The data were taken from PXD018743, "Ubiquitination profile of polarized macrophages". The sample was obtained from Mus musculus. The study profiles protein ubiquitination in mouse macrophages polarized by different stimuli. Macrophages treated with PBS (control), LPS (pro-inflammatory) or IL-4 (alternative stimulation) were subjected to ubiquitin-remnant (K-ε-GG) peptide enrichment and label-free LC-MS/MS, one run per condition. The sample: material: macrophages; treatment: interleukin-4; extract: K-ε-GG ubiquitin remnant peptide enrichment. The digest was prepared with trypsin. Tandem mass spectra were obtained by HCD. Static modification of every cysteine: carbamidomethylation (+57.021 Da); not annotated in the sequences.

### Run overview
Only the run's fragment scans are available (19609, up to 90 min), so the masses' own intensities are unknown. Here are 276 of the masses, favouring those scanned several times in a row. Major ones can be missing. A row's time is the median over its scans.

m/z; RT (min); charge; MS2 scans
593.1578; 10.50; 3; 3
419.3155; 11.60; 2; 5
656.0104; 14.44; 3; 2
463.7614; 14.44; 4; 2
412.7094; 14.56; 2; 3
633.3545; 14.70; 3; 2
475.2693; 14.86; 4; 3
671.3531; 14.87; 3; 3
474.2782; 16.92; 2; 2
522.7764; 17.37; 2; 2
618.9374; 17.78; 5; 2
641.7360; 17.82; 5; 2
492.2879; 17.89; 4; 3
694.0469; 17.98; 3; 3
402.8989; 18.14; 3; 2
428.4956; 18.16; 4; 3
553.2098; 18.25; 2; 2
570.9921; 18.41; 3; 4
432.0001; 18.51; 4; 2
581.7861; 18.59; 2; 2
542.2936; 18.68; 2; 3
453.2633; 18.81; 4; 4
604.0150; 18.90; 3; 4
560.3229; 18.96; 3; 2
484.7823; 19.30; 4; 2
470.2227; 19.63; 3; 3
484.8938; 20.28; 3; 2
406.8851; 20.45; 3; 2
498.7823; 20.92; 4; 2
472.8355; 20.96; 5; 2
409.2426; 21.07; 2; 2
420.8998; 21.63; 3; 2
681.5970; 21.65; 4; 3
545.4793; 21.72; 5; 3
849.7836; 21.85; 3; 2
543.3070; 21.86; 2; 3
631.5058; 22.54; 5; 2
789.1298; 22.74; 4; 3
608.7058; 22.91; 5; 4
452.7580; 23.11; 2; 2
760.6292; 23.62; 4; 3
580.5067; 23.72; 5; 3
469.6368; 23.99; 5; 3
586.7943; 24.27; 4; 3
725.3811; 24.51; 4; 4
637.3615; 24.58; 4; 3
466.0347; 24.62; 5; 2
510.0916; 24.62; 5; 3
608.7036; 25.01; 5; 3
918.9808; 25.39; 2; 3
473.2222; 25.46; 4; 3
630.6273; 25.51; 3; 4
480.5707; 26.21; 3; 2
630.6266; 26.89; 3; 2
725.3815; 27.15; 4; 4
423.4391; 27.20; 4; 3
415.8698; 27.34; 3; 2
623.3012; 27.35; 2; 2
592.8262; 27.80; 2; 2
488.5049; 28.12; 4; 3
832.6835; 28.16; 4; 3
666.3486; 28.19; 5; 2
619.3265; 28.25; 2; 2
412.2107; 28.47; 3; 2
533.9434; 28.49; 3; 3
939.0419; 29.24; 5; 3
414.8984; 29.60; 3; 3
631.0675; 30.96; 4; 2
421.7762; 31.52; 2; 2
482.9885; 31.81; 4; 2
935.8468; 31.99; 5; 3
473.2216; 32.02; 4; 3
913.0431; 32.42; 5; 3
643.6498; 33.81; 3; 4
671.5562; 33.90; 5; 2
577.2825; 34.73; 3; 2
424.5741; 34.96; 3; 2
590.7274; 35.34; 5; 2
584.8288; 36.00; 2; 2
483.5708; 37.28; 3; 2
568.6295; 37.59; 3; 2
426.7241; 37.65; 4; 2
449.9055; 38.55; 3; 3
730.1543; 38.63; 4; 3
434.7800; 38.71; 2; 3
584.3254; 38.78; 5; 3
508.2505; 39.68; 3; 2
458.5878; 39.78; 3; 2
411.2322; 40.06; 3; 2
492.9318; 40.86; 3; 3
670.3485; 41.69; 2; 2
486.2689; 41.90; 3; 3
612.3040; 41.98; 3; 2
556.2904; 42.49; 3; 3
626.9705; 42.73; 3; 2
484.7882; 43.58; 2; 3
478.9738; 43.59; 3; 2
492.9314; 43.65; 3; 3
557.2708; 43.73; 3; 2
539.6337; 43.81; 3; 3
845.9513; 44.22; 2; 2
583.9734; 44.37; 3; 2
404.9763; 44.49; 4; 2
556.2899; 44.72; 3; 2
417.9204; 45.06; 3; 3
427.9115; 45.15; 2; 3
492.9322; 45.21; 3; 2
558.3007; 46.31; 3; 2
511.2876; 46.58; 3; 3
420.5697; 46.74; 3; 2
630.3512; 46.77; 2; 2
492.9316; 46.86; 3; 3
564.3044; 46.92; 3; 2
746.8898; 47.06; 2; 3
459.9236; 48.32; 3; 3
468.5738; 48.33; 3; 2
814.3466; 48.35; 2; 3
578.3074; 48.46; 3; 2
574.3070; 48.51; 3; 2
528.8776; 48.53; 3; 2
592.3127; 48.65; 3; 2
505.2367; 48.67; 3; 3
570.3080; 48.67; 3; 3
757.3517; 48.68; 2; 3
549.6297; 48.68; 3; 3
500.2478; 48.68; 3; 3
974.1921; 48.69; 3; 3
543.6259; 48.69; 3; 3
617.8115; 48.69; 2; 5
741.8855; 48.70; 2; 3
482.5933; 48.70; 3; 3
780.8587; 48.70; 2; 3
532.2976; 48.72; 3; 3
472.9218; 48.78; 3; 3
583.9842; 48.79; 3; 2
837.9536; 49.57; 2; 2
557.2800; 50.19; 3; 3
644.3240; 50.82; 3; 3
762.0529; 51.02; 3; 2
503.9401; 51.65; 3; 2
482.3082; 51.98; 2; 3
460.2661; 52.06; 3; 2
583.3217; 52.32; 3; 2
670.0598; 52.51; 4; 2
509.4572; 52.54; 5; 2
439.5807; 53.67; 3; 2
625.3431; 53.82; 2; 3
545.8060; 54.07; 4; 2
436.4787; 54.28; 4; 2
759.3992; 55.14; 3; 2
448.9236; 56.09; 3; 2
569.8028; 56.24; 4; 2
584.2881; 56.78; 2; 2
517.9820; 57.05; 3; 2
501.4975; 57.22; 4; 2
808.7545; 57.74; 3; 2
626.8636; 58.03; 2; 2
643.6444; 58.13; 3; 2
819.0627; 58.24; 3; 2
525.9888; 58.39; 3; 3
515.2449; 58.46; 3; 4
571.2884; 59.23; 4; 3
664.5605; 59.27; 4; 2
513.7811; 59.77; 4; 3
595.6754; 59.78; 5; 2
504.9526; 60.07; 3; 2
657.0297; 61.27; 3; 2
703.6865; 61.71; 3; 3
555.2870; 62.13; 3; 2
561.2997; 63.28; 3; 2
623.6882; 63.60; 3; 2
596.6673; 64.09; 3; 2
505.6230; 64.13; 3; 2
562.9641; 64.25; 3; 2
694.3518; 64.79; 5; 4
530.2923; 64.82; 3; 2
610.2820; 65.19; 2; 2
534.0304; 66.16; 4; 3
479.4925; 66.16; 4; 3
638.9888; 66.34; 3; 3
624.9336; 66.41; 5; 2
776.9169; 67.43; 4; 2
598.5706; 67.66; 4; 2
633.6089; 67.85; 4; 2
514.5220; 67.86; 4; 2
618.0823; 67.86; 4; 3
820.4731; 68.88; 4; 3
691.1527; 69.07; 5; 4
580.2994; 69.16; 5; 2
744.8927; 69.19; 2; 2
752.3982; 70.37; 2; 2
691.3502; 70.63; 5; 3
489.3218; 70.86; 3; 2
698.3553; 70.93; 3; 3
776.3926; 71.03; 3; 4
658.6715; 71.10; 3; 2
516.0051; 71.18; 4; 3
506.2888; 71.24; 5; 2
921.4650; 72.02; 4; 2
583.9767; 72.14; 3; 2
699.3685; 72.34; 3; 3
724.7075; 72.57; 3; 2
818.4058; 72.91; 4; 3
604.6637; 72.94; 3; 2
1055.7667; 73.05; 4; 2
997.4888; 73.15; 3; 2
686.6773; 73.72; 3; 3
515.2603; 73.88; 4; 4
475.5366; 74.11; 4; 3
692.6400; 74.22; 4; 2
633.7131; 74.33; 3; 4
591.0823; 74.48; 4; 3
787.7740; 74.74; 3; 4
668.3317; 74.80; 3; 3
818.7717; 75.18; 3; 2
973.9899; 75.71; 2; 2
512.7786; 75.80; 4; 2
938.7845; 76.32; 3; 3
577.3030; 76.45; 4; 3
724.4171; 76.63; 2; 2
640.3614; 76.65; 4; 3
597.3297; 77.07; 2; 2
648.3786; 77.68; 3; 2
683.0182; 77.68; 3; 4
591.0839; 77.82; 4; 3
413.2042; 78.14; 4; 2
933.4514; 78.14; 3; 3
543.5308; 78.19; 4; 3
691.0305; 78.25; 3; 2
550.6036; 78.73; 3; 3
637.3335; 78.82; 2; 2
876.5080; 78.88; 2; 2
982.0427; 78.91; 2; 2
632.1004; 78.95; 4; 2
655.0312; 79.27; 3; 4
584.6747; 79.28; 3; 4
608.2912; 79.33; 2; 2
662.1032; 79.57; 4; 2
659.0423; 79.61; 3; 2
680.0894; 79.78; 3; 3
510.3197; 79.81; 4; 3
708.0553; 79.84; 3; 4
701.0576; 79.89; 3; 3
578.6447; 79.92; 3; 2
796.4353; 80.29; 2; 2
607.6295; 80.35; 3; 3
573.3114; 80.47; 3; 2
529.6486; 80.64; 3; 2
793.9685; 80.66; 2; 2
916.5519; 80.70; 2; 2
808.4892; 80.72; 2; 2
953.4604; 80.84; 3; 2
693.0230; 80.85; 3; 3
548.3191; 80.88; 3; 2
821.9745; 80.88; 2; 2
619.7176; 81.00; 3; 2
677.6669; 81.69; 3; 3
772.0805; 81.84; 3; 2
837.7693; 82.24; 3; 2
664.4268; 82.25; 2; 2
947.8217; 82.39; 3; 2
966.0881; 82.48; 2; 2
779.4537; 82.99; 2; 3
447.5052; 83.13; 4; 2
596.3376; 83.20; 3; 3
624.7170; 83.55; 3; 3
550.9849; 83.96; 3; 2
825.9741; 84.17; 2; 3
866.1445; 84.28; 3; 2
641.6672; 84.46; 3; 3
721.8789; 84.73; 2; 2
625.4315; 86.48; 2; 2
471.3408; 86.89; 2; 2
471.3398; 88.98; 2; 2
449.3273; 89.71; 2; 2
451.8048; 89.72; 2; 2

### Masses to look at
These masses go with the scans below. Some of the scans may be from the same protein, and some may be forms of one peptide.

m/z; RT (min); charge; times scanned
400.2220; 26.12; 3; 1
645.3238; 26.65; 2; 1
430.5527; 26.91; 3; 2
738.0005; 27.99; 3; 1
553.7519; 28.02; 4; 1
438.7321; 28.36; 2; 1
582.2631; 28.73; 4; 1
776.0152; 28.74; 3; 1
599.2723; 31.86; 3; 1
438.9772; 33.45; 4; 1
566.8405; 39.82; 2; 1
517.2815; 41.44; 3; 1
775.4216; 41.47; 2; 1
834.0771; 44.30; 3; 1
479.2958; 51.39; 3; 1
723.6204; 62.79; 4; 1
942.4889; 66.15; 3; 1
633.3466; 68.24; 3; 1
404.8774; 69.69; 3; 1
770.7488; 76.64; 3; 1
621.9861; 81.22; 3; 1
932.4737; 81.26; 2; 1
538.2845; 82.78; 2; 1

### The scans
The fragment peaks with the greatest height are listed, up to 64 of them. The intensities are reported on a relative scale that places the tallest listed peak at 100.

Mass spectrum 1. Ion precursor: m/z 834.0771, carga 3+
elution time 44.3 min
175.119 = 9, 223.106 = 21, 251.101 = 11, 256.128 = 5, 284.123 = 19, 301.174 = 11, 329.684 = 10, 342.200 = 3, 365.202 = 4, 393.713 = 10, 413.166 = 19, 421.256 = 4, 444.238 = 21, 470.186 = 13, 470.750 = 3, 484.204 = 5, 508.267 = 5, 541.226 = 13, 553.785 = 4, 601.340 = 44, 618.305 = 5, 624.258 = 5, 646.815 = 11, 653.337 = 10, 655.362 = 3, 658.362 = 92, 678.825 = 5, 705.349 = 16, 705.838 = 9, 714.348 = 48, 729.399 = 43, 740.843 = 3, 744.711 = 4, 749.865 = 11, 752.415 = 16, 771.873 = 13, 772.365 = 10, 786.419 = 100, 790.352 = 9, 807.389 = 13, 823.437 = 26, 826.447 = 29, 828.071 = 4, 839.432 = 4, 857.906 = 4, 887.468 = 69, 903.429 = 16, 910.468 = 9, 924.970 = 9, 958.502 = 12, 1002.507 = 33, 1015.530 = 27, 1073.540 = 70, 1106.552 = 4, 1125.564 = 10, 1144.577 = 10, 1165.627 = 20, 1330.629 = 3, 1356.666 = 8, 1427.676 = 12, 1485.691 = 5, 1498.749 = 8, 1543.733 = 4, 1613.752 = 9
Sequences that fit:
1. YSPAYAHLVAPGEEGATGAGPSK[GG]R | very high
Source protein: Peroxisomal targeting signal 1 receptor (Pex5, O09012)
Assigned peaks:
  175.119 y1
  223.106 a2
  251.101 b2
  256.128 SPA internal
  284.123 PGE internal
  301.174 y4 2+
  329.684 y5 2+
  365.202 y6 2+
  393.713 y7 2+
  413.166 PGEE internal
  421.256 AHLV internal
  444.238 y8 2+
  470.186 PGEEG internal
  470.750 y9-H2O 2+
  508.267 y10 2+
  541.226 PGEEGA internal
  601.340 y4
  653.337 PAYAHL internal
  658.362 y5
  678.825 b13 2+
  705.349 y14-H2O 2+
  705.838 y14-NH3 2+
  714.348 y14 2+
  729.399 y6
  749.865 y15 2+
  771.873 b15 2+
  786.419 y7
  790.352 b7
  807.389 b16 2+
  828.071 parent-H2O 3+
  857.906 b17 2+
  887.468 y8
  903.429 b8
  958.502 y9
  1002.507 b9
  1015.530 y10
  1073.540 b10
  1125.564 y22 2+
  1144.577 y11
  1330.629 y13
  1356.666 b13
  1427.676 y14
  1485.691 b14
  1613.752 b16

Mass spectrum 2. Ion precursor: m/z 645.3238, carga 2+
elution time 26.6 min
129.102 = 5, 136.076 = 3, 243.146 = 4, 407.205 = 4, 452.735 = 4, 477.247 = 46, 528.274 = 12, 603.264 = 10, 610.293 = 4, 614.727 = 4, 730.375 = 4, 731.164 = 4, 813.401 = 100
Sequences that fit:
1. AYK[GG]PIGNCPR | high
Source protein: Transmembrane glycoprotein NMB (Gpnmb, Q99P91)
Assigned peaks:
  136.076 immonium Y
  407.205 y7 2+
  477.247 b3
  528.274 y8 2+
  603.264 y5
  813.401 y7

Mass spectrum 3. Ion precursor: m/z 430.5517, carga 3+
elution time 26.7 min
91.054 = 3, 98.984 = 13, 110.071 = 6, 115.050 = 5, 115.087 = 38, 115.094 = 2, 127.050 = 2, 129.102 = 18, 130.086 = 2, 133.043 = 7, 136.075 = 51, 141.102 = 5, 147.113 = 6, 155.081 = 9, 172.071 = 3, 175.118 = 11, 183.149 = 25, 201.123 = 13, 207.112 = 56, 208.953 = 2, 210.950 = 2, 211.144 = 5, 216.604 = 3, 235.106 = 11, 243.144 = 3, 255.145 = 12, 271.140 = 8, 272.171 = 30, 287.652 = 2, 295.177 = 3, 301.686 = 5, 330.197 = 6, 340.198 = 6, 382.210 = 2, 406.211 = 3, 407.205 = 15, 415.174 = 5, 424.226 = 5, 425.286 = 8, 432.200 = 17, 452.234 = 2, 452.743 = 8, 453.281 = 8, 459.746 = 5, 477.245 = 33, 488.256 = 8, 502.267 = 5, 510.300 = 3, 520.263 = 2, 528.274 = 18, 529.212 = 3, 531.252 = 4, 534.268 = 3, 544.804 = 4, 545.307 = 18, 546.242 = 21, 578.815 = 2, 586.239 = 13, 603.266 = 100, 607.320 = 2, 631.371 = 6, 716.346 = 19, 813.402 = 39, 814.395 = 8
The same neutral mass as scan 2, in a different charge state and at about the same time. The peaks in common include scan 2's b3, y5, y7, y7 2+ and y8 2+.
Sequences that fit:
1. AYK[GG]PIGNCPR | very high
Source protein: Transmembrane glycoprotein NMB (Gpnmb, Q99P91)
Assigned peaks:
  133.043 immonium C(cam)
  136.075 immonium Y
  172.071 GN internal
  175.118 y1
  183.149 PI-CO internal
  207.112 a2
  211.144 PI internal
  216.604 y3 2+
  235.106 b2
  255.145 y2-NH3
  272.171 y2
  287.652 b4 2+
  340.198 K[GG]P internal
  382.210 PIGN internal
  406.211 YK[GG] internal
  407.205 y7 2+
  415.174 y3-NH3
  432.200 y3
  453.281 K[GG]PI internal
  477.245 b3
  510.300 K[GG]PIG internal
  528.274 y8 2+
  546.242 y4
  586.239 y5-NH3
  603.266 y5
  716.346 y6
  813.402 y7

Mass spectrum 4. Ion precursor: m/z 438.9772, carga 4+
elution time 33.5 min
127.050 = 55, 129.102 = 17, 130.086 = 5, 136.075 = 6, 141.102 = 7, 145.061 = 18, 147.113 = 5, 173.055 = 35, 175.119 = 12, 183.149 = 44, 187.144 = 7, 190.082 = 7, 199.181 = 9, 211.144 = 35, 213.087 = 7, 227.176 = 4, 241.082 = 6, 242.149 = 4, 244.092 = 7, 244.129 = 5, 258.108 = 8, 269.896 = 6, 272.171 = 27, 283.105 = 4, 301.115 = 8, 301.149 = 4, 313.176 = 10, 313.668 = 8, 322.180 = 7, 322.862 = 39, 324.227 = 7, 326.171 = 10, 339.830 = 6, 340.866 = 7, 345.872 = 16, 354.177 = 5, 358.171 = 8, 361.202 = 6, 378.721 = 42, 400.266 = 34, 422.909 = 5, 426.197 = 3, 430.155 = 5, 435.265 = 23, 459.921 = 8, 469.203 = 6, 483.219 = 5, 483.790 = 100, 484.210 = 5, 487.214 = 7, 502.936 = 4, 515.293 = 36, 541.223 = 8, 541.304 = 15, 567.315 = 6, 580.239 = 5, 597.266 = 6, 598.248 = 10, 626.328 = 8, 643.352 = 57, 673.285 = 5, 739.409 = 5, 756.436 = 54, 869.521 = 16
Sequences that fit:
1. GDQEK[GG]DPLLQDKPR | very high
Source protein: Transmembrane glycoprotein NMB (Gpnmb, Q99P91)
Assigned peaks:
  145.061 a2
  173.055 b2
  175.119 y1
  183.149 PL-CO internal
  199.181 LL-CO internal
  211.144 PL internal
  213.087 DP internal
  227.176 LL internal
  242.149 LQ internal
  244.092 DQ internal
  244.129 DK internal
  258.108 QE internal
  272.171 y2
  283.105 b3-H2O
  301.115 b3
  313.176 y5-H2O 2+
  313.668 y5-NH3 2+
  322.180 y5 2+
  322.862 y8 3+
  324.227 PLL internal
  326.171 DPL internal
  358.171 K[GG]D internal
  361.202 y9 3+
  378.721 y6 2+
  400.266 y3
  430.155 b4
  435.265 y7 2+
  469.203 EK[GG]D-H2O internal
  483.790 y8 2+
  487.214 EK[GG]D internal
  515.293 y4
  541.304 y9 2+
  567.315 PLLQD internal
  626.328 y5-NH3
  643.352 y5
  739.409 y6-NH3
  756.436 y6
  869.521 y7

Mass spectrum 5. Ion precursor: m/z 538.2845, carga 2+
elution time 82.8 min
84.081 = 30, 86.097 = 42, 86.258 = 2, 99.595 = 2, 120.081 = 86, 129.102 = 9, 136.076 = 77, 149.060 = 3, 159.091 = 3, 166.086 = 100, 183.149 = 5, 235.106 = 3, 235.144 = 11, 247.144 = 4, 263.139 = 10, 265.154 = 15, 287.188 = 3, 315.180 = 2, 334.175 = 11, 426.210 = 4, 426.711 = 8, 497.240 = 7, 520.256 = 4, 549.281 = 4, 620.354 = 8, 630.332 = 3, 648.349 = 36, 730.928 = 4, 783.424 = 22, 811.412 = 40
Sequences that fit:
1. KWSFVYVF | very high
Source protein: Transmembrane glycoprotein NMB (Gpnmb, Q99P91)
Assigned peaks:
  84.081 immonium K-NH3
  120.081 immonium F
  136.076 immonium Y
  159.091 immonium W
  166.086 y1
  235.106 SF internal
  235.144 VY-CO internal
  247.144 y2-H2O
  263.139 VY internal
  265.154 y2
  287.188 a2
  315.180 b2
  334.175 SFV internal
  497.240 SFVY internal
  520.256 WSFV internal
  549.281 b4
  620.354 a5
  630.332 b5-H2O
  648.349 b5
  811.412 b6

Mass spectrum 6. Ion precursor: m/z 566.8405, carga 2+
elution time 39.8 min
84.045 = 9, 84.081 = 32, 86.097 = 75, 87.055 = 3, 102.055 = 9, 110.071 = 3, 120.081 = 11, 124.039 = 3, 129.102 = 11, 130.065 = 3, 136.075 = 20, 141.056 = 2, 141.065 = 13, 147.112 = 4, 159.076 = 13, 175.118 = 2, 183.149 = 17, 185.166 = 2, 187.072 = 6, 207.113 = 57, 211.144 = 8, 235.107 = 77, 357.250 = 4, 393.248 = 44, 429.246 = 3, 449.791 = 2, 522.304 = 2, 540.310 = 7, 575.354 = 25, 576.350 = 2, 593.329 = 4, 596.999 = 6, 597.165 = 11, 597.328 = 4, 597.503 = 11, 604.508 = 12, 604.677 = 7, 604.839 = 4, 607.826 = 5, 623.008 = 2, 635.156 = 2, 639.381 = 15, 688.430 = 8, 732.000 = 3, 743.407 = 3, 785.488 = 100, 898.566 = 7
Sequences that fit:
1. AYIPISK[GG]VK | high
Source protein: Transmembrane glycoprotein NMB (Gpnmb, Q99P91)
Assigned peaks:
  84.081 immonium K-NH3
  86.097 immonium L/I
  129.102 y1-H2O
  136.075 immonium Y
  147.112 y1
  183.149 IP-CO internal
  207.113 a2
  211.144 IP internal
  235.107 b2
  393.248 y6 2+
  429.246 SK[GG]V internal
  449.791 y7 2+
  540.310 b5-H2O
  575.354 y4
  639.381 PISK[GG]V internal
  688.430 y5
  785.488 y6
  898.566 y7

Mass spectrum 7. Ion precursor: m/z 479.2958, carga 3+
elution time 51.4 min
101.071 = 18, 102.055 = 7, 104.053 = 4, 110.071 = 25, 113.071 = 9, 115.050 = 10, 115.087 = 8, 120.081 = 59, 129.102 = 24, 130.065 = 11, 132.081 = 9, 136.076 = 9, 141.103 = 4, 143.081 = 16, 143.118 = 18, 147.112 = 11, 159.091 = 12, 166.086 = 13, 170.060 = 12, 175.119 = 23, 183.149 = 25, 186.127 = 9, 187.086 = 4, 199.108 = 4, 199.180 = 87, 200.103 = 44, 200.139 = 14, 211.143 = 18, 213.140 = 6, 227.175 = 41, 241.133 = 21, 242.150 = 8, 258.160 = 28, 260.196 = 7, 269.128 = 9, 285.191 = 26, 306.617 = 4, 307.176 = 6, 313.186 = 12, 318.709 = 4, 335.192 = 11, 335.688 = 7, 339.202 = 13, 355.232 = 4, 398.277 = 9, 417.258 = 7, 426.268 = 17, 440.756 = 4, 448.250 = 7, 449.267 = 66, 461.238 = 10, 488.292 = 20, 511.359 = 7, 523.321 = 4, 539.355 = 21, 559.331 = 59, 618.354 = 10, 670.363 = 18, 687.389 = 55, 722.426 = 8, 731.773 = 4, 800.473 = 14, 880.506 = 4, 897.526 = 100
Sequences that fit:
1. LLAAGLPLQAAK[GG]R | very high
Source protein: Transmembrane glycoprotein NMB (Gpnmb, Q99P91)
Assigned peaks:
  101.071 immonium Q
  115.087 AA-CO internal
  143.081 AA internal
  175.119 y1
  183.149 LP-CO internal
  199.180 a2
  200.103 QA internal
  211.143 LP internal
  227.175 b2
  242.150 LQ internal
  313.186 LQA internal
  335.688 y5-NH3 2+
  339.202 PLQ internal
  398.277 a5
  417.258 y2
  426.268 b5
  440.756 y7-NH3 2+
  449.267 y7 2+
  488.292 y3
  511.359 a6
  539.355 b6
  559.331 y4
  670.363 y5-NH3
  687.389 y5
  800.473 y6
  880.506 y7-NH3
  897.526 y7

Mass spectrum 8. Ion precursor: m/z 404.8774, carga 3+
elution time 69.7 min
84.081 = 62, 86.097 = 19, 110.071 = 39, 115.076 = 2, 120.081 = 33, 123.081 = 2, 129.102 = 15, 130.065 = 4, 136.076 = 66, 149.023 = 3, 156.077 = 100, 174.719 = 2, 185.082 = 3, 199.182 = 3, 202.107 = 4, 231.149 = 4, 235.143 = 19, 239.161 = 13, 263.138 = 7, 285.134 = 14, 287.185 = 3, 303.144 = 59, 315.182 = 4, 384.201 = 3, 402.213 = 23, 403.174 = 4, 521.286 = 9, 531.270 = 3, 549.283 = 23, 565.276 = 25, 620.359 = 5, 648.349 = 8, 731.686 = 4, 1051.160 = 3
Relative to scan 5, this peptide measures about 137.06 Da heavier. Shared peaks include that scan's b2, b4 and b5. Moved by the same mass: scan 5's y1 to 303.144 (y2 here).
Sequences that fit:
1. KWSFVYVFH | very high
Source protein: Transmembrane glycoprotein NMB (Gpnmb, Q99P91)
Assigned peaks:
  84.081 immonium K-NH3
  110.071 immonium H
  120.081 immonium F
  136.076 immonium Y
  156.077 y1
  235.143 VY-CO internal
  263.138 VY internal
  285.134 y2-H2O
  287.185 a2
  303.144 y2
  315.182 b2
  384.201 b3-H2O
  402.213 b3
  521.286 a4
  531.270 b4-H2O
  549.283 b4
  565.276 y4
  620.359 a5
  648.349 b5

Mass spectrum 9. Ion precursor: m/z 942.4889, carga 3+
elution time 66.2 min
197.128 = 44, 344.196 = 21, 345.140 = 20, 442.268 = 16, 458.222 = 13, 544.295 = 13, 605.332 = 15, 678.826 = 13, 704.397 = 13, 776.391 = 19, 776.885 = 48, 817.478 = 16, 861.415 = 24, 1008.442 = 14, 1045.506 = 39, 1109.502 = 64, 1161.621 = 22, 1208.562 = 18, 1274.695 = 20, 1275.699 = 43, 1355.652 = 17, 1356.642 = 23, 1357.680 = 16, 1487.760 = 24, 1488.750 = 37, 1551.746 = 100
Sequences that fit:
1. VKDVYVITDQIPVFVTM[Oxidation]SQK[GG]NDR | very high
Source protein: Transmembrane glycoprotein NMB (Gpnmb, Q99P91)
Assigned peaks:
  197.128 PV internal
  344.196 PVF internal
  345.140 TDQ internal
  442.268 b4
  458.222 ITDQ internal
  605.332 b5
  704.397 b6
  776.391 y12 2+
  817.478 b7
  861.415 y6
  1008.442 y7
  1045.506 y8-CH4SO
  1109.502 y8
  1161.621 b10
  1208.562 y9
  1274.695 b11
  1355.652 y10
  1487.760 y12-CH4SO
  1488.750 y12-CH4SO isotope
  1551.746 y12

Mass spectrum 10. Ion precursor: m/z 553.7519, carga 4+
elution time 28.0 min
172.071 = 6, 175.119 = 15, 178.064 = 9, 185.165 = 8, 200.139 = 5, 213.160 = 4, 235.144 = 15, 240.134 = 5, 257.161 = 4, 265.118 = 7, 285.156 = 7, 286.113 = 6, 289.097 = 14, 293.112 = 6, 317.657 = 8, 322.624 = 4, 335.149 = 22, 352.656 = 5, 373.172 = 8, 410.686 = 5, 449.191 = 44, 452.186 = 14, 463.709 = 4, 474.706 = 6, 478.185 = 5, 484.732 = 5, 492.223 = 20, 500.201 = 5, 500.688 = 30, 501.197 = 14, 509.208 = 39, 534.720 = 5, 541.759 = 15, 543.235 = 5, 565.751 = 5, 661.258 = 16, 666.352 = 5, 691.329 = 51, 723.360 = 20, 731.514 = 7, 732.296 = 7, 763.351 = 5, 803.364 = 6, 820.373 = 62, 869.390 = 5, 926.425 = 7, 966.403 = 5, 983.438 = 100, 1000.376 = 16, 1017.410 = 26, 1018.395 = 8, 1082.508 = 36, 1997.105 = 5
Sequences that fit:
1. CQKEDANGNIVYEK[GG]NCR | very high
Source protein: Transmembrane glycoprotein NMB (Gpnmb, Q99P91)
Assigned peaks:
  172.071 NG internal
  175.119 y1
  185.165 IV-CO internal
  213.160 IV internal
  257.161 QK internal
  265.118 YE-CO internal
  285.156 GNI internal
  286.113 NGN internal
  289.097 b2
  293.112 YE internal
  322.624 b5-NH3 2+
  335.149 y2
  373.172 KED internal
  410.686 y5 2+
  449.191 y3
  452.186 b8 2+
  492.223 y6 2+
  500.201 b9-H2O 2+
  500.688 b9-NH3 2+
  509.208 b9 2+
  541.759 y7 2+
  565.751 b10 2+
  661.258 b5
  691.329 y4
  732.296 b6
  820.373 y5
  966.403 y6-NH3
  983.438 y6
  1000.376 b9-NH3
  1017.410 b9
  1082.508 y7

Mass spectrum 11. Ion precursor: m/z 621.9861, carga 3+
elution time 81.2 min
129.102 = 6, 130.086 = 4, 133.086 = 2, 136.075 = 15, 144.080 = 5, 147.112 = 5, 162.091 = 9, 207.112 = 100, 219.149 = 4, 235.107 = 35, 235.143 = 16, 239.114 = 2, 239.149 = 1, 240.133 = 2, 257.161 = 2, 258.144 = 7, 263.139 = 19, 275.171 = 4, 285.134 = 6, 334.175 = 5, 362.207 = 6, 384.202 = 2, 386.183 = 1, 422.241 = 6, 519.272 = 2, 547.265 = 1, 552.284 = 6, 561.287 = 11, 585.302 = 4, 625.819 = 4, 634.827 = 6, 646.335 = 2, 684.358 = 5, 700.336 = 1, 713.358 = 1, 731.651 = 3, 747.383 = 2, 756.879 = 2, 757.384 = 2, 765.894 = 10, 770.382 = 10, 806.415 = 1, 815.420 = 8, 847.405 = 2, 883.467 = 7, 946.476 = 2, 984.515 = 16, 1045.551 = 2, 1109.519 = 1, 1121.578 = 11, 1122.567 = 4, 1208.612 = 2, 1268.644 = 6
Sequences that fit:
1. SFVYVFHTLGQYFQK | very high
Source protein: Transmembrane glycoprotein NMB (Gpnmb, Q99P91)
Assigned peaks:
  129.102 y1-H2O
  130.086 y1-NH3
  136.075 immonium Y
  147.112 y1
  207.112 a2
  235.107 b2
  235.143 VY-CO internal
  239.114 HT internal
  257.161 y2-H2O
  258.144 y2-NH3
  263.139 VY internal
  275.171 y2
  285.134 FH internal
  334.175 b3
  362.207 VYV internal
  384.202 VFH internal
  386.183 FHT internal
  422.241 y3
  547.265 YVFH internal
  552.284 y9-H2O 2+
  561.287 y9 2+
  585.302 y4
  625.819 y10-H2O 2+
  634.827 y10 2+
  684.358 y11 2+
  713.358 y5
  756.879 y12-H2O 2+
  757.384 y12-NH3 2+
  765.894 y12 2+
  770.382 y6
  806.415 y13-H2O 2+
  815.420 y13 2+
  883.467 y7
  984.515 y8
  1121.578 y9
  1268.644 y10

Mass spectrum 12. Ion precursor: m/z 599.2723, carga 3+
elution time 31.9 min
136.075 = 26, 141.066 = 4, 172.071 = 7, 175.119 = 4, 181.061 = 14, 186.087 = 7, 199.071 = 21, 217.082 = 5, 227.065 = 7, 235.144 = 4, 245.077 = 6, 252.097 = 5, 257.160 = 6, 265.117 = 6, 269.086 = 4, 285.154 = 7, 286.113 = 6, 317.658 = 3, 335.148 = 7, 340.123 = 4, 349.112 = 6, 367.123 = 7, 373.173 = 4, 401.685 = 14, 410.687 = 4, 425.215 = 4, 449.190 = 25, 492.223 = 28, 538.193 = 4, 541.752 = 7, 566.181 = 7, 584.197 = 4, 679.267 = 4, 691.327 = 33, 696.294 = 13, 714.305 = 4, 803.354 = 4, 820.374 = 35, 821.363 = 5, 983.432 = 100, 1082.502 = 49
Against scan 10, the neutral mass is about 416.18 Da lighter. The peaks in common include scan 10's y3, y4, y5, y5 2+, y6, y6 2+, y7 and y7 2+. Shifted by that mass: that scan's b5 to 245.077 (b2 here).
Sequences that fit:
1. EDANGNIVYEK[GG]NCR | very high
Source protein: Transmembrane glycoprotein NMB (Gpnmb, Q99P91)
Assigned peaks:
  136.075 immonium Y
  172.071 NG internal
  175.119 y1
  186.087 AN internal
  217.082 a2
  227.065 b2-H2O
  245.077 b2
  285.154 GNI internal
  286.113 NGN internal
  335.148 y2
  401.685 y5-H2O 2+
  410.687 y5 2+
  449.190 y3
  492.223 y6 2+
  541.752 y7 2+
  584.197 b6-NH3
  691.327 y4
  696.294 b7-H2O
  714.305 b7
  803.354 y5-NH3
  820.374 y5
  983.432 y6
  1082.502 y7

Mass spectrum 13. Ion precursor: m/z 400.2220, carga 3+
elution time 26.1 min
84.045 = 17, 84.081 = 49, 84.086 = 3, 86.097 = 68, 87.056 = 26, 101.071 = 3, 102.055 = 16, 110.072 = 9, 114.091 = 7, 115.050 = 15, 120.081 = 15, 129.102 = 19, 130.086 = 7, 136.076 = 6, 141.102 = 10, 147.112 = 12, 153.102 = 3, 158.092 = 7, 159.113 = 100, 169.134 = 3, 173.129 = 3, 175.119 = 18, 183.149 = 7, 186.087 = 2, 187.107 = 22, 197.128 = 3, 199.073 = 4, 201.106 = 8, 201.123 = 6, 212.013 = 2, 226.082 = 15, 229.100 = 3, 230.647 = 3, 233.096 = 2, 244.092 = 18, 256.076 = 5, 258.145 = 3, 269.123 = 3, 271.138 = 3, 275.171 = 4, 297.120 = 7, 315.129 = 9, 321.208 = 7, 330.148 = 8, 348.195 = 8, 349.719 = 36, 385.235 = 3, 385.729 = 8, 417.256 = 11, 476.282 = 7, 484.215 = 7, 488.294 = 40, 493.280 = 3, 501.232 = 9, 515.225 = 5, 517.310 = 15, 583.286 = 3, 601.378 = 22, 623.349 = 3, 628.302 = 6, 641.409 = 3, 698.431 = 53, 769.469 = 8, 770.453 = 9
Sequences that fit:
1. SVENAPLAK[GG]R | very high
Source protein: Ribosomal protein S6 kinase alpha-4 (Rps6ka4, Q9Z2B9)
Assigned peaks:
  84.045 immonium E-H2O
  86.097 immonium L/I
  87.056 immonium N
  102.055 immonium E
  158.092 y1-NH3
  159.113 a2
  175.119 y1
  186.087 NA internal
  187.107 b2
  226.082 EN-H2O internal
  244.092 EN internal
  297.120 ENA-H2O internal
  315.129 ENA internal
  349.719 y5 2+
  385.235 y6 2+
  417.256 y2
  488.294 y3
  501.232 b5
  601.378 y4
  698.431 y5
  769.469 y6

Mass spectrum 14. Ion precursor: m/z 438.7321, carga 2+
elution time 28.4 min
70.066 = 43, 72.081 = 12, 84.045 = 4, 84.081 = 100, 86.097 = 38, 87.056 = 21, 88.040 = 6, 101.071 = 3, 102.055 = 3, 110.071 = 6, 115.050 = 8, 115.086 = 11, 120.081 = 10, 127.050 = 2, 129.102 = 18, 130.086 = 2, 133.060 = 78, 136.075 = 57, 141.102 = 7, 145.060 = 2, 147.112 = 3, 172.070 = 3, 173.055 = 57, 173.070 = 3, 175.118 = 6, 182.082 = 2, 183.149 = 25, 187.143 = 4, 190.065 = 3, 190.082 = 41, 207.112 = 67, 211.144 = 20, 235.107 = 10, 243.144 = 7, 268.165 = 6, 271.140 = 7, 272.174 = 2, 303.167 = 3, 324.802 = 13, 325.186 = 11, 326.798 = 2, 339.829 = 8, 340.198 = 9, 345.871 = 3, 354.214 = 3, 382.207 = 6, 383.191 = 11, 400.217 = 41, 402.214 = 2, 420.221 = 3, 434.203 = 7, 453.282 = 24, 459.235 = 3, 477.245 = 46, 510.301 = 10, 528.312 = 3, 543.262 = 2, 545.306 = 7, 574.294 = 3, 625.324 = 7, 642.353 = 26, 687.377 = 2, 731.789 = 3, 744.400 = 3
Compared with scan 2, this peptide measures about 413.18 Da lighter. The peaks in common include scan 2's b3. Shifted by that mass: that scan's y5 to 190.082 (y2 here), y7 to 400.217 (y4 here).
Sequences that fit:
1. AYK[GG]PIGN | very high
Source protein: Transmembrane glycoprotein NMB (Gpnmb, Q99P91)
Assigned peaks:
  70.066 immonium P
  86.097 immonium L/I
  87.056 immonium N
  115.050 y1-H2O
  133.060 y1
  136.075 immonium Y
  172.070 y2-H2O
  173.055 y2-NH3
  183.149 PI-CO internal
  190.082 y2
  207.112 a2
  211.144 PI internal
  235.107 b2
  268.165 PIG internal
  303.167 y3
  340.198 K[GG]P internal
  382.207 y4-H2O
  383.191 y4-NH3
  400.217 y4
  453.282 K[GG]PI internal
  459.235 b3-H2O
  477.245 b3
  510.301 K[GG]PIG internal
  574.294 b4
  625.324 y5-NH3
  642.353 y5
  687.377 b5
  744.400 b6

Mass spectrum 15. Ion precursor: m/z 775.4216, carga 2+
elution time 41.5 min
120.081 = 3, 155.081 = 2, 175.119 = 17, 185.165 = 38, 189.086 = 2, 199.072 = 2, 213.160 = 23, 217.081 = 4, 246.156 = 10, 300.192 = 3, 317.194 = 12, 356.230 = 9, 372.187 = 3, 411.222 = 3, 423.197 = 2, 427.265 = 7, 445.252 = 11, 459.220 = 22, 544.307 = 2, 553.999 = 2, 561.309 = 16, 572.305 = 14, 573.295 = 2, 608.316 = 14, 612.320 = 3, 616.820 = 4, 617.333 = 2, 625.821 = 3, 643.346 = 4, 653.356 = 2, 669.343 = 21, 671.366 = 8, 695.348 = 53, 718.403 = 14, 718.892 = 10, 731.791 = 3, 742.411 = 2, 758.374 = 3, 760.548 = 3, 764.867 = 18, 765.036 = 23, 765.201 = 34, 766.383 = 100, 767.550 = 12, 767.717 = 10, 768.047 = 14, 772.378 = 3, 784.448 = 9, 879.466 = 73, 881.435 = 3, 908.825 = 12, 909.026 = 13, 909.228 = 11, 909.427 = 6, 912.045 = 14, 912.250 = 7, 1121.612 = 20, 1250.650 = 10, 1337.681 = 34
Sequences that fit:
1. LVSEK[GG]LASYQAAR | very high
Source protein: Myc proto-oncogene protein (Myc, P01108)
Assigned peaks:
  175.119 y1
  185.165 a2
  189.086 SE-CO internal
  199.072 SE-H2O internal
  213.160 b2
  217.081 SE internal
  246.156 y2
  300.192 b3
  317.194 y3
  356.230 K[GG]L internal
  372.187 EK[GG] internal
  411.222 b4-H2O
  427.265 K[GG]LA internal
  445.252 y4
  459.220 SEK[GG] internal
  561.309 y9 2+
  572.305 SEK[GG]L internal
  608.316 y5
  616.820 y10-H2O 2+
  617.333 b10 2+
  653.356 b5-H2O
  669.343 y11 2+
  671.366 b5
  695.348 y6
  766.383 y7
  879.466 y8
  1121.612 y9
  1250.650 y10
  1337.681 y11

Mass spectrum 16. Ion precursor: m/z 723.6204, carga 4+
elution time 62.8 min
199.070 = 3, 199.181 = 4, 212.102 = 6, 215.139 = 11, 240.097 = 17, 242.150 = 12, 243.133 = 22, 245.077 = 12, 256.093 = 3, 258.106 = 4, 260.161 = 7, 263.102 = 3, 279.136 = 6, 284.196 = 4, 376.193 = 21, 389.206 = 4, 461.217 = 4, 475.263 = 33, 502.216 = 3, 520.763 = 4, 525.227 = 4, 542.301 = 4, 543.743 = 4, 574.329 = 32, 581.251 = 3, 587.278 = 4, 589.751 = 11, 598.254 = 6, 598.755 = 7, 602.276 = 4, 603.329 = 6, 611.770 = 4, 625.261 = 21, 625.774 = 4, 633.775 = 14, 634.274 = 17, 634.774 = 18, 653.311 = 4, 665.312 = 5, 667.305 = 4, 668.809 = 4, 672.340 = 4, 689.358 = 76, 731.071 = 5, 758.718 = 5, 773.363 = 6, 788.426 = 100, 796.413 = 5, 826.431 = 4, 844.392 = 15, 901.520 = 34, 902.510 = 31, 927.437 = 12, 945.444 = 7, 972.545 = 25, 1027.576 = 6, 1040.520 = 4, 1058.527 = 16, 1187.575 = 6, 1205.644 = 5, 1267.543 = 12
Sequences that fit: no reliable match

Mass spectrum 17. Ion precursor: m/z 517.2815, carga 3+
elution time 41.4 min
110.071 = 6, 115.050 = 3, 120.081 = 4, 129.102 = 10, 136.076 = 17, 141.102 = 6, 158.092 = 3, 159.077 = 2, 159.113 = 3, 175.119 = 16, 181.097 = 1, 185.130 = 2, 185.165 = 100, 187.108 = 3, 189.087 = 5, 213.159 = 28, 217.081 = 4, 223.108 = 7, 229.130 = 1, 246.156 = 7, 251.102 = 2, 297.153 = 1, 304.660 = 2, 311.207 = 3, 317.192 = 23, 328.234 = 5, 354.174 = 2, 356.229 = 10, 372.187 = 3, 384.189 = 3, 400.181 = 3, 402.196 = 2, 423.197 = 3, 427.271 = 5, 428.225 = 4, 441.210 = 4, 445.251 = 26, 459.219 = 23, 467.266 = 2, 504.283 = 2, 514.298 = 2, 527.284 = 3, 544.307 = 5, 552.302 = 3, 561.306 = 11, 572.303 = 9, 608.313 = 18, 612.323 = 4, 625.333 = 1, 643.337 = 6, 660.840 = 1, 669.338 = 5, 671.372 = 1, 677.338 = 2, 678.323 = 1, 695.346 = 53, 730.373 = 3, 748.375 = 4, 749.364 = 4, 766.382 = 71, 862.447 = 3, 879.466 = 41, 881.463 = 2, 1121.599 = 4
The same neutral mass as scan 15, at another charge and at about the same time. Recurring here: that scan's y4, y5, y6, y7, y8, y9, y9 2+ and y11 2+.
Sequences that fit:
1. LVSEK[GG]LASYQAAR | very high
Source protein: Myc proto-oncogene protein (Myc, P01108)
Assigned peaks:
  136.076 immonium Y
  158.092 y1-NH3
  159.077 AS internal
  159.113 VS-CO internal
  175.119 y1
  185.130 LA internal
  185.165 a2
  187.108 VS internal
  189.087 SE-CO internal
  213.159 b2
  217.081 SE internal
  223.108 SY-CO internal
  229.130 y2-NH3
  246.156 y2
  251.102 SY internal
  304.660 y5 2+
  317.192 y3
  328.234 K[GG]L-CO internal
  354.174 EK[GG]-H2O internal
  356.229 K[GG]L internal
  372.187 EK[GG] internal
  428.225 y4-NH3
  441.210 SEK[GG]-H2O internal
  445.251 y4
  459.219 SEK[GG] internal
  514.298 K[GG]LAS internal
  552.302 y9-H2O 2+
  561.306 y9 2+
  572.303 SEK[GG]L internal
  608.313 y5
  669.338 y11 2+
  671.372 b5
  677.338 y6-H2O
  678.323 y6-NH3
  695.346 y6
  748.375 y7-H2O
  766.382 y7
  862.447 y8-NH3
  879.466 y8
  1121.599 y9

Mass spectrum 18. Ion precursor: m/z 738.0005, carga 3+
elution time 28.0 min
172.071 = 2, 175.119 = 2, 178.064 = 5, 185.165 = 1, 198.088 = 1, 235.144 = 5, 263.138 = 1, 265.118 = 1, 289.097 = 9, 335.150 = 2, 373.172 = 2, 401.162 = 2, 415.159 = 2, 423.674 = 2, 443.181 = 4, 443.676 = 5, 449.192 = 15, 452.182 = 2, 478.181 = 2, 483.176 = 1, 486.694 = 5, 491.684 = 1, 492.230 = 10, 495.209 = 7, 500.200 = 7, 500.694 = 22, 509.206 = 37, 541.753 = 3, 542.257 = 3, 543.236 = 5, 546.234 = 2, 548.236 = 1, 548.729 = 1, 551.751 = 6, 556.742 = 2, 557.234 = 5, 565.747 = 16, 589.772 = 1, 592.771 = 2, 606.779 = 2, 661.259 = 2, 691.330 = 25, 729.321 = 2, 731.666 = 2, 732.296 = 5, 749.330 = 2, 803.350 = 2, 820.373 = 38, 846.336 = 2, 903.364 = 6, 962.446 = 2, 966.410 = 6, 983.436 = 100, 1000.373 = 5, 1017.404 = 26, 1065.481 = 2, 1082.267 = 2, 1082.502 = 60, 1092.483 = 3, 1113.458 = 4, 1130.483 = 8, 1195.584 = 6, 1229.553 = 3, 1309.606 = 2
The same neutral mass as scan 10, at another charge and at about the same time. Shared peaks include scan 10's y1, y2, y3, y4, y5, y6, y7 and y7 2+.
Sequences that fit:
1. CQKEDANGNIVYEK[GG]NCR | very high
Source protein: Transmembrane glycoprotein NMB (Gpnmb, Q99P91)
Assigned peaks:
  172.071 NG internal
  175.119 y1
  235.144 VY-CO internal
  263.138 VY internal
  289.097 b2
  335.150 y2
  373.172 KED internal
  415.159 b7-NH3 2+
  423.674 b7 2+
  443.181 b8-H2O 2+
  443.676 b8-NH3 2+
  449.192 y3
  452.182 b8 2+
  500.200 b9-H2O 2+
  500.694 b9-NH3 2+
  509.206 b9 2+
  541.753 y7 2+
  542.257 y7 2+ isotope
  546.234 b4
  556.742 b10-H2O 2+
  557.234 b10-NH3 2+
  565.747 b10 2+
  661.259 b5
  691.330 y4
  732.296 b6
  803.350 y5-NH3
  820.373 y5
  846.336 b7
  903.364 b8
  962.446 y15 2+
  966.410 y6-NH3
  983.436 y6
  1000.373 b9-NH3
  1017.404 b9
  1065.481 y7-NH3
  1082.502 y7
  1113.458 b10-NH3
  1130.483 b10
  1195.584 y8
  1229.553 b11

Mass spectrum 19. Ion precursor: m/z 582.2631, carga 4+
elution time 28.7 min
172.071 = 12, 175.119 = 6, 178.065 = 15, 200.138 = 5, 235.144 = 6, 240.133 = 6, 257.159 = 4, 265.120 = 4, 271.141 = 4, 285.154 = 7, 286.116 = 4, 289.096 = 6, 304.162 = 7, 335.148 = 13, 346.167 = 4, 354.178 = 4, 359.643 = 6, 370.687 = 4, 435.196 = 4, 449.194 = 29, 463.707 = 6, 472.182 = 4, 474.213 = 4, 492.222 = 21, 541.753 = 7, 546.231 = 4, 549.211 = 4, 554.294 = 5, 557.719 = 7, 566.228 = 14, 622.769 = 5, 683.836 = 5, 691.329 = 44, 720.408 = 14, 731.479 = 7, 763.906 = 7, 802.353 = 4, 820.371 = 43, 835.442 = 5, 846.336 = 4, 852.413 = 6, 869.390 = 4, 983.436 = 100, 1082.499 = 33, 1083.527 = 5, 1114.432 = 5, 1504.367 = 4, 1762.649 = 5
Against scan 18, this peptide measures about 114.04 Da heavier. Shared peaks include that scan's y1, y2, y3, y4, y5, y6, y7 and y7 2+. Moved by the same mass, divided by the ion's charge: scan 18's b6 to 846.336, b9 2+ to 566.228, b10 2+ to 622.769.
Sequences that fit:
1. CQK[GG]EDANGNIVYEK[GG]NCR | moderate
Source protein: Transmembrane glycoprotein NMB (Gpnmb, Q99P91), if the peptide is right
Assigned peaks:
  172.071 NG internal
  175.119 y1
  285.154 GNI internal
  286.116 NGN internal
  289.096 b2
  335.148 y2
  346.167 y4 2+
  449.194 y3
  472.182 b7-NH3 2+
  492.222 y6 2+
  541.753 y7 2+
  557.719 b9-NH3 2+
  566.228 b9 2+
  622.769 b10 2+
  683.836 y10 2+
  691.329 y4
  802.353 y5-H2O
  820.371 y5
  846.336 b6
  983.436 y6
  1082.499 y7
  1114.432 b9-NH3

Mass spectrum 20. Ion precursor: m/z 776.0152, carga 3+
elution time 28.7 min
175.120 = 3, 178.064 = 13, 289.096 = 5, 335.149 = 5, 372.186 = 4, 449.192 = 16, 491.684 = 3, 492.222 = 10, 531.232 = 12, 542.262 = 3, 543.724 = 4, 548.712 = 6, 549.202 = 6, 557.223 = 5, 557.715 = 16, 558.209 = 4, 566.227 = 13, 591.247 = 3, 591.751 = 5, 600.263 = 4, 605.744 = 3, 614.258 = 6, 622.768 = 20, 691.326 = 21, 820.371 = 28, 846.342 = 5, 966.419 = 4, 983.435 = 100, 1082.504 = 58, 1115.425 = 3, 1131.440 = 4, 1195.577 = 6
Against scan 18, the neutral mass is about 114.04 Da heavier. Recurring here: scan 18's y1, y2, y3, y4, y5, y6, y7 and y8. Shifted by that mass, divided by the ion's charge: that scan's b6 to 846.342, b9 to 1131.440, b9 2+ to 566.227, b10 2+ to 622.768.
Sequences that fit:
1. CQK[GG]EDANGNIVYEK[GG]NCR | high
Source protein: Transmembrane glycoprotein NMB (Gpnmb, Q99P91)
Assigned peaks:
  175.120 y1
  289.096 b2
  335.149 y2
  372.186 K[GG]E internal
  449.192 y3
  492.222 y6 2+
  531.232 b3
  557.223 b9-H2O 2+
  557.715 b9-NH3 2+
  566.227 b9 2+
  614.258 b10-NH3 2+
  622.768 b10 2+
  691.326 y4
  820.371 y5
  846.342 b6
  983.435 y6
  1082.504 y7
  1131.440 b9
  1195.577 y8

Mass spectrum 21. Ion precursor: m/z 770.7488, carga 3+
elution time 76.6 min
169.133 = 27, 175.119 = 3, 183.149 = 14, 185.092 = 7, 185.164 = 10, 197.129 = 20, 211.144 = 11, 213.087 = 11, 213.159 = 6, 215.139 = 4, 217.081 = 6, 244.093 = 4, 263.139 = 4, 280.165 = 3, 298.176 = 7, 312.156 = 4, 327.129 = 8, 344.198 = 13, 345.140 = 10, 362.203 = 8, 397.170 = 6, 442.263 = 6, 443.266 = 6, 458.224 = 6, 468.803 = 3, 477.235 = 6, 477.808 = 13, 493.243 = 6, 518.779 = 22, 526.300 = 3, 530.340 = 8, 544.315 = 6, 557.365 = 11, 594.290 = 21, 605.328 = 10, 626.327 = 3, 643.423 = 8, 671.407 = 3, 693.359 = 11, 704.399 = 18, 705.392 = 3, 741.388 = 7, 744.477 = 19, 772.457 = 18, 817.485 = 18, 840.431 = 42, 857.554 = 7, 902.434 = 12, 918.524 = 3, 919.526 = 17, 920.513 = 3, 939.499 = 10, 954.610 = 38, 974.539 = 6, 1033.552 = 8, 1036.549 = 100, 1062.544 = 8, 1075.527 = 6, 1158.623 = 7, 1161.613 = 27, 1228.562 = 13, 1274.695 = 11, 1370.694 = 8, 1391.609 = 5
Compared with scan 9, this peptide measures about 515.22 Da lighter. Recurring here: scan 9's b4, b5, b6, b7, b10 and b11. Shifted by that mass, divided by the ion's charge: that scan's y8 to 594.290 (y5 here), y10 to 840.431 (y7 here), y12 to 1036.549 (y9 here), y12 2+ to 518.779 (y9 2+ here).
Sequences that fit:
1. VKDVYVITDQIPVFVTMSQK | very high
Source protein: Transmembrane glycoprotein NMB (Gpnmb, Q99P91)
Assigned peaks:
  169.133 PV-CO internal
  185.164 VI-CO internal
  197.129 PV internal
  211.144 b2-NH3
  213.159 VI internal
  215.139 IT internal
  217.081 TD internal
  244.093 DQ internal
  263.139 VY internal
  327.129 TDQ-H2O internal
  344.198 PVF internal
  345.140 TDQ internal
  362.203 y3
  442.263 b4
  443.266 PVFV internal
  458.224 ITDQ internal
  477.235 DVYV internal
  493.243 y4
  518.779 y9 2+
  544.315 PVFVT internal
  594.290 y5
  605.328 b5
  693.359 y6
  704.399 b6
  817.485 b7
  840.431 y7
  918.524 b8
  939.499 y8
  1033.552 b9
  1036.549 y9
  1161.613 b10
  1274.695 b11

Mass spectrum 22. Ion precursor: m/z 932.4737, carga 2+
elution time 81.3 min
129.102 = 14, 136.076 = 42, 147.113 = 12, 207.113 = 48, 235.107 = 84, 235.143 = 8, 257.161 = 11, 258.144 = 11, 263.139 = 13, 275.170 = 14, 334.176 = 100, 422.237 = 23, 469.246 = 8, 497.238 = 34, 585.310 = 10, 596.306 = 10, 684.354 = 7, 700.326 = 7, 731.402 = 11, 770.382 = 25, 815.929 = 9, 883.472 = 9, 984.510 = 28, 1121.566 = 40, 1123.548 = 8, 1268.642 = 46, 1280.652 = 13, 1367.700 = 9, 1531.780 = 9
Same neutral mass as scan 11, in a different charge state and at about the same time. Shared peaks include that scan's y3, y4, y6, y7, y8, y9, y10 and y11 2+.
Sequences that fit:
1. SFVYVFHTLGQYFQK | very high
Source protein: Transmembrane glycoprotein NMB (Gpnmb, Q99P91)
Assigned peaks:
  129.102 y1-H2O
  136.076 immonium Y
  147.113 y1
  207.113 a2
  235.107 b2
  235.143 VY-CO internal
  257.161 y2-H2O
  258.144 y2-NH3
  263.139 VY internal
  275.170 y2
  334.176 b3
  422.237 y3
  469.246 a4
  497.238 b4
  585.310 y4
  596.306 b5
  684.354 y11 2+
  770.382 y6
  883.472 y7
  984.510 y8
  1121.566 y9
  1268.642 y10
  1367.700 y11

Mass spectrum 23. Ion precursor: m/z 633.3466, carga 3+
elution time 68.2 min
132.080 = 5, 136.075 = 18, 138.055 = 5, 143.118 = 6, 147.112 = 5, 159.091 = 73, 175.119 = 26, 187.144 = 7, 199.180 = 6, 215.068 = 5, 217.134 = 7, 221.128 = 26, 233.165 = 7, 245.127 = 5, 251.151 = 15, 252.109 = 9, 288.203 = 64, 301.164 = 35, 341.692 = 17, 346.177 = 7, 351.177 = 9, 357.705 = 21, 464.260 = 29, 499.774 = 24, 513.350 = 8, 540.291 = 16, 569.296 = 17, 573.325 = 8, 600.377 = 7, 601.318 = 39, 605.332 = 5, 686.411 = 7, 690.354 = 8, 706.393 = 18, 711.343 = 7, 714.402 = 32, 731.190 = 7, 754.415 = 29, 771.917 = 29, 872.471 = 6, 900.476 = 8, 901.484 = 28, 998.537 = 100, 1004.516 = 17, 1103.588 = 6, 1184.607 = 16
Sequences that fit:
1. HNVLHLWPFTIHDLR | very high
Source protein: [F-actin]-monooxygenase MICAL1 (Mical1, Q8VDP3)
Assigned peaks:
  159.091 immonium W
  175.119 y1
  217.134 PF-CO internal
  245.127 PF internal
  251.151 LH internal
  252.109 b2
  288.203 y2
  301.164 b5 2+
  346.177 PFT internal
  351.177 b3
  357.705 b6 2+
  464.260 b4
  499.774 y8 2+
  540.291 y4
  573.325 a5
  601.318 b5
  686.411 a6
  711.343 PFTIHD internal
  714.402 b6
  754.415 y6
  872.471 y14-NH3 2+
  900.476 b7
  901.484 y7
  998.537 y8
  1184.607 y9

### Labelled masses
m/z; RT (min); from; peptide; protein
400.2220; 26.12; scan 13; SVENAPLAK[GG]R; Rps6ka4
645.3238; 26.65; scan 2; AYK[GG]PIGNCPR; Gpnmb
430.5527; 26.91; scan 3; AYK[GG]PIGNCPR; Gpnmb
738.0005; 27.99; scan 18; CQKEDANGNIVYEK[GG]NCR; Gpnmb
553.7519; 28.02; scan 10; CQKEDANGNIVYEK[GG]NCR; Gpnmb
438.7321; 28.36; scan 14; AYK[GG]PIGN; Gpnmb
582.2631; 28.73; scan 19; CQK[GG]EDANGNIVYEK[GG]NCR (uncertain); Gpnmb, if the peptide is right
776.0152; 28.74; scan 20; CQK[GG]EDANGNIVYEK[GG]NCR; Gpnmb
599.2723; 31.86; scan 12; EDANGNIVYEK[GG]NCR; Gpnmb
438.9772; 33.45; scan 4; GDQEK[GG]DPLLQDKPR; Gpnmb
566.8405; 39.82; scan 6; AYIPISK[GG]VK; Gpnmb
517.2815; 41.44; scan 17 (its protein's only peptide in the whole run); LVSEK[GG]LASYQAAR; Myc (rests on one peptide)
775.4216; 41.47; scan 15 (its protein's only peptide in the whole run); LVSEK[GG]LASYQAAR; Myc (rests on one peptide)
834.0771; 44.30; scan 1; YSPAYAHLVAPGEEGATGAGPSK[GG]R; Pex5
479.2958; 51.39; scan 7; LLAAGLPLQAAK[GG]R; Gpnmb
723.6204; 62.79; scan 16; unassigned; -
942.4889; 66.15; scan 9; VKDVYVITDQIPVFVTM[Oxidation]SQK[GG]NDR; Gpnmb
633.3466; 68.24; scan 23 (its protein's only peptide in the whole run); HNVLHLWPFTIHDLR; Mical1 (rests on one peptide)
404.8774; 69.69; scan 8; KWSFVYVFH; Gpnmb
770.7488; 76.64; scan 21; VKDVYVITDQIPVFVTMSQK; Gpnmb
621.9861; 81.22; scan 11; SFVYVFHTLGQYFQK; Gpnmb
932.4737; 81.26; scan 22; SFVYVFHTLGQYFQK; Gpnmb
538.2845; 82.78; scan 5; KWSFVYVF; Gpnmb

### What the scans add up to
- Scans 2, 3, 4, 5, 6, 7, 8, 9, 10, 11, 12, 14, 18, 20, 21 and 22: 12 peptides of Transmembrane glycoprotein NMB (Gpnmb, Q99P91). These scans cover residues 12-24, 105-121, 170-186, 219-248, 528-537 and 559-572 of its 574 residues. Scan 19 may belong here too.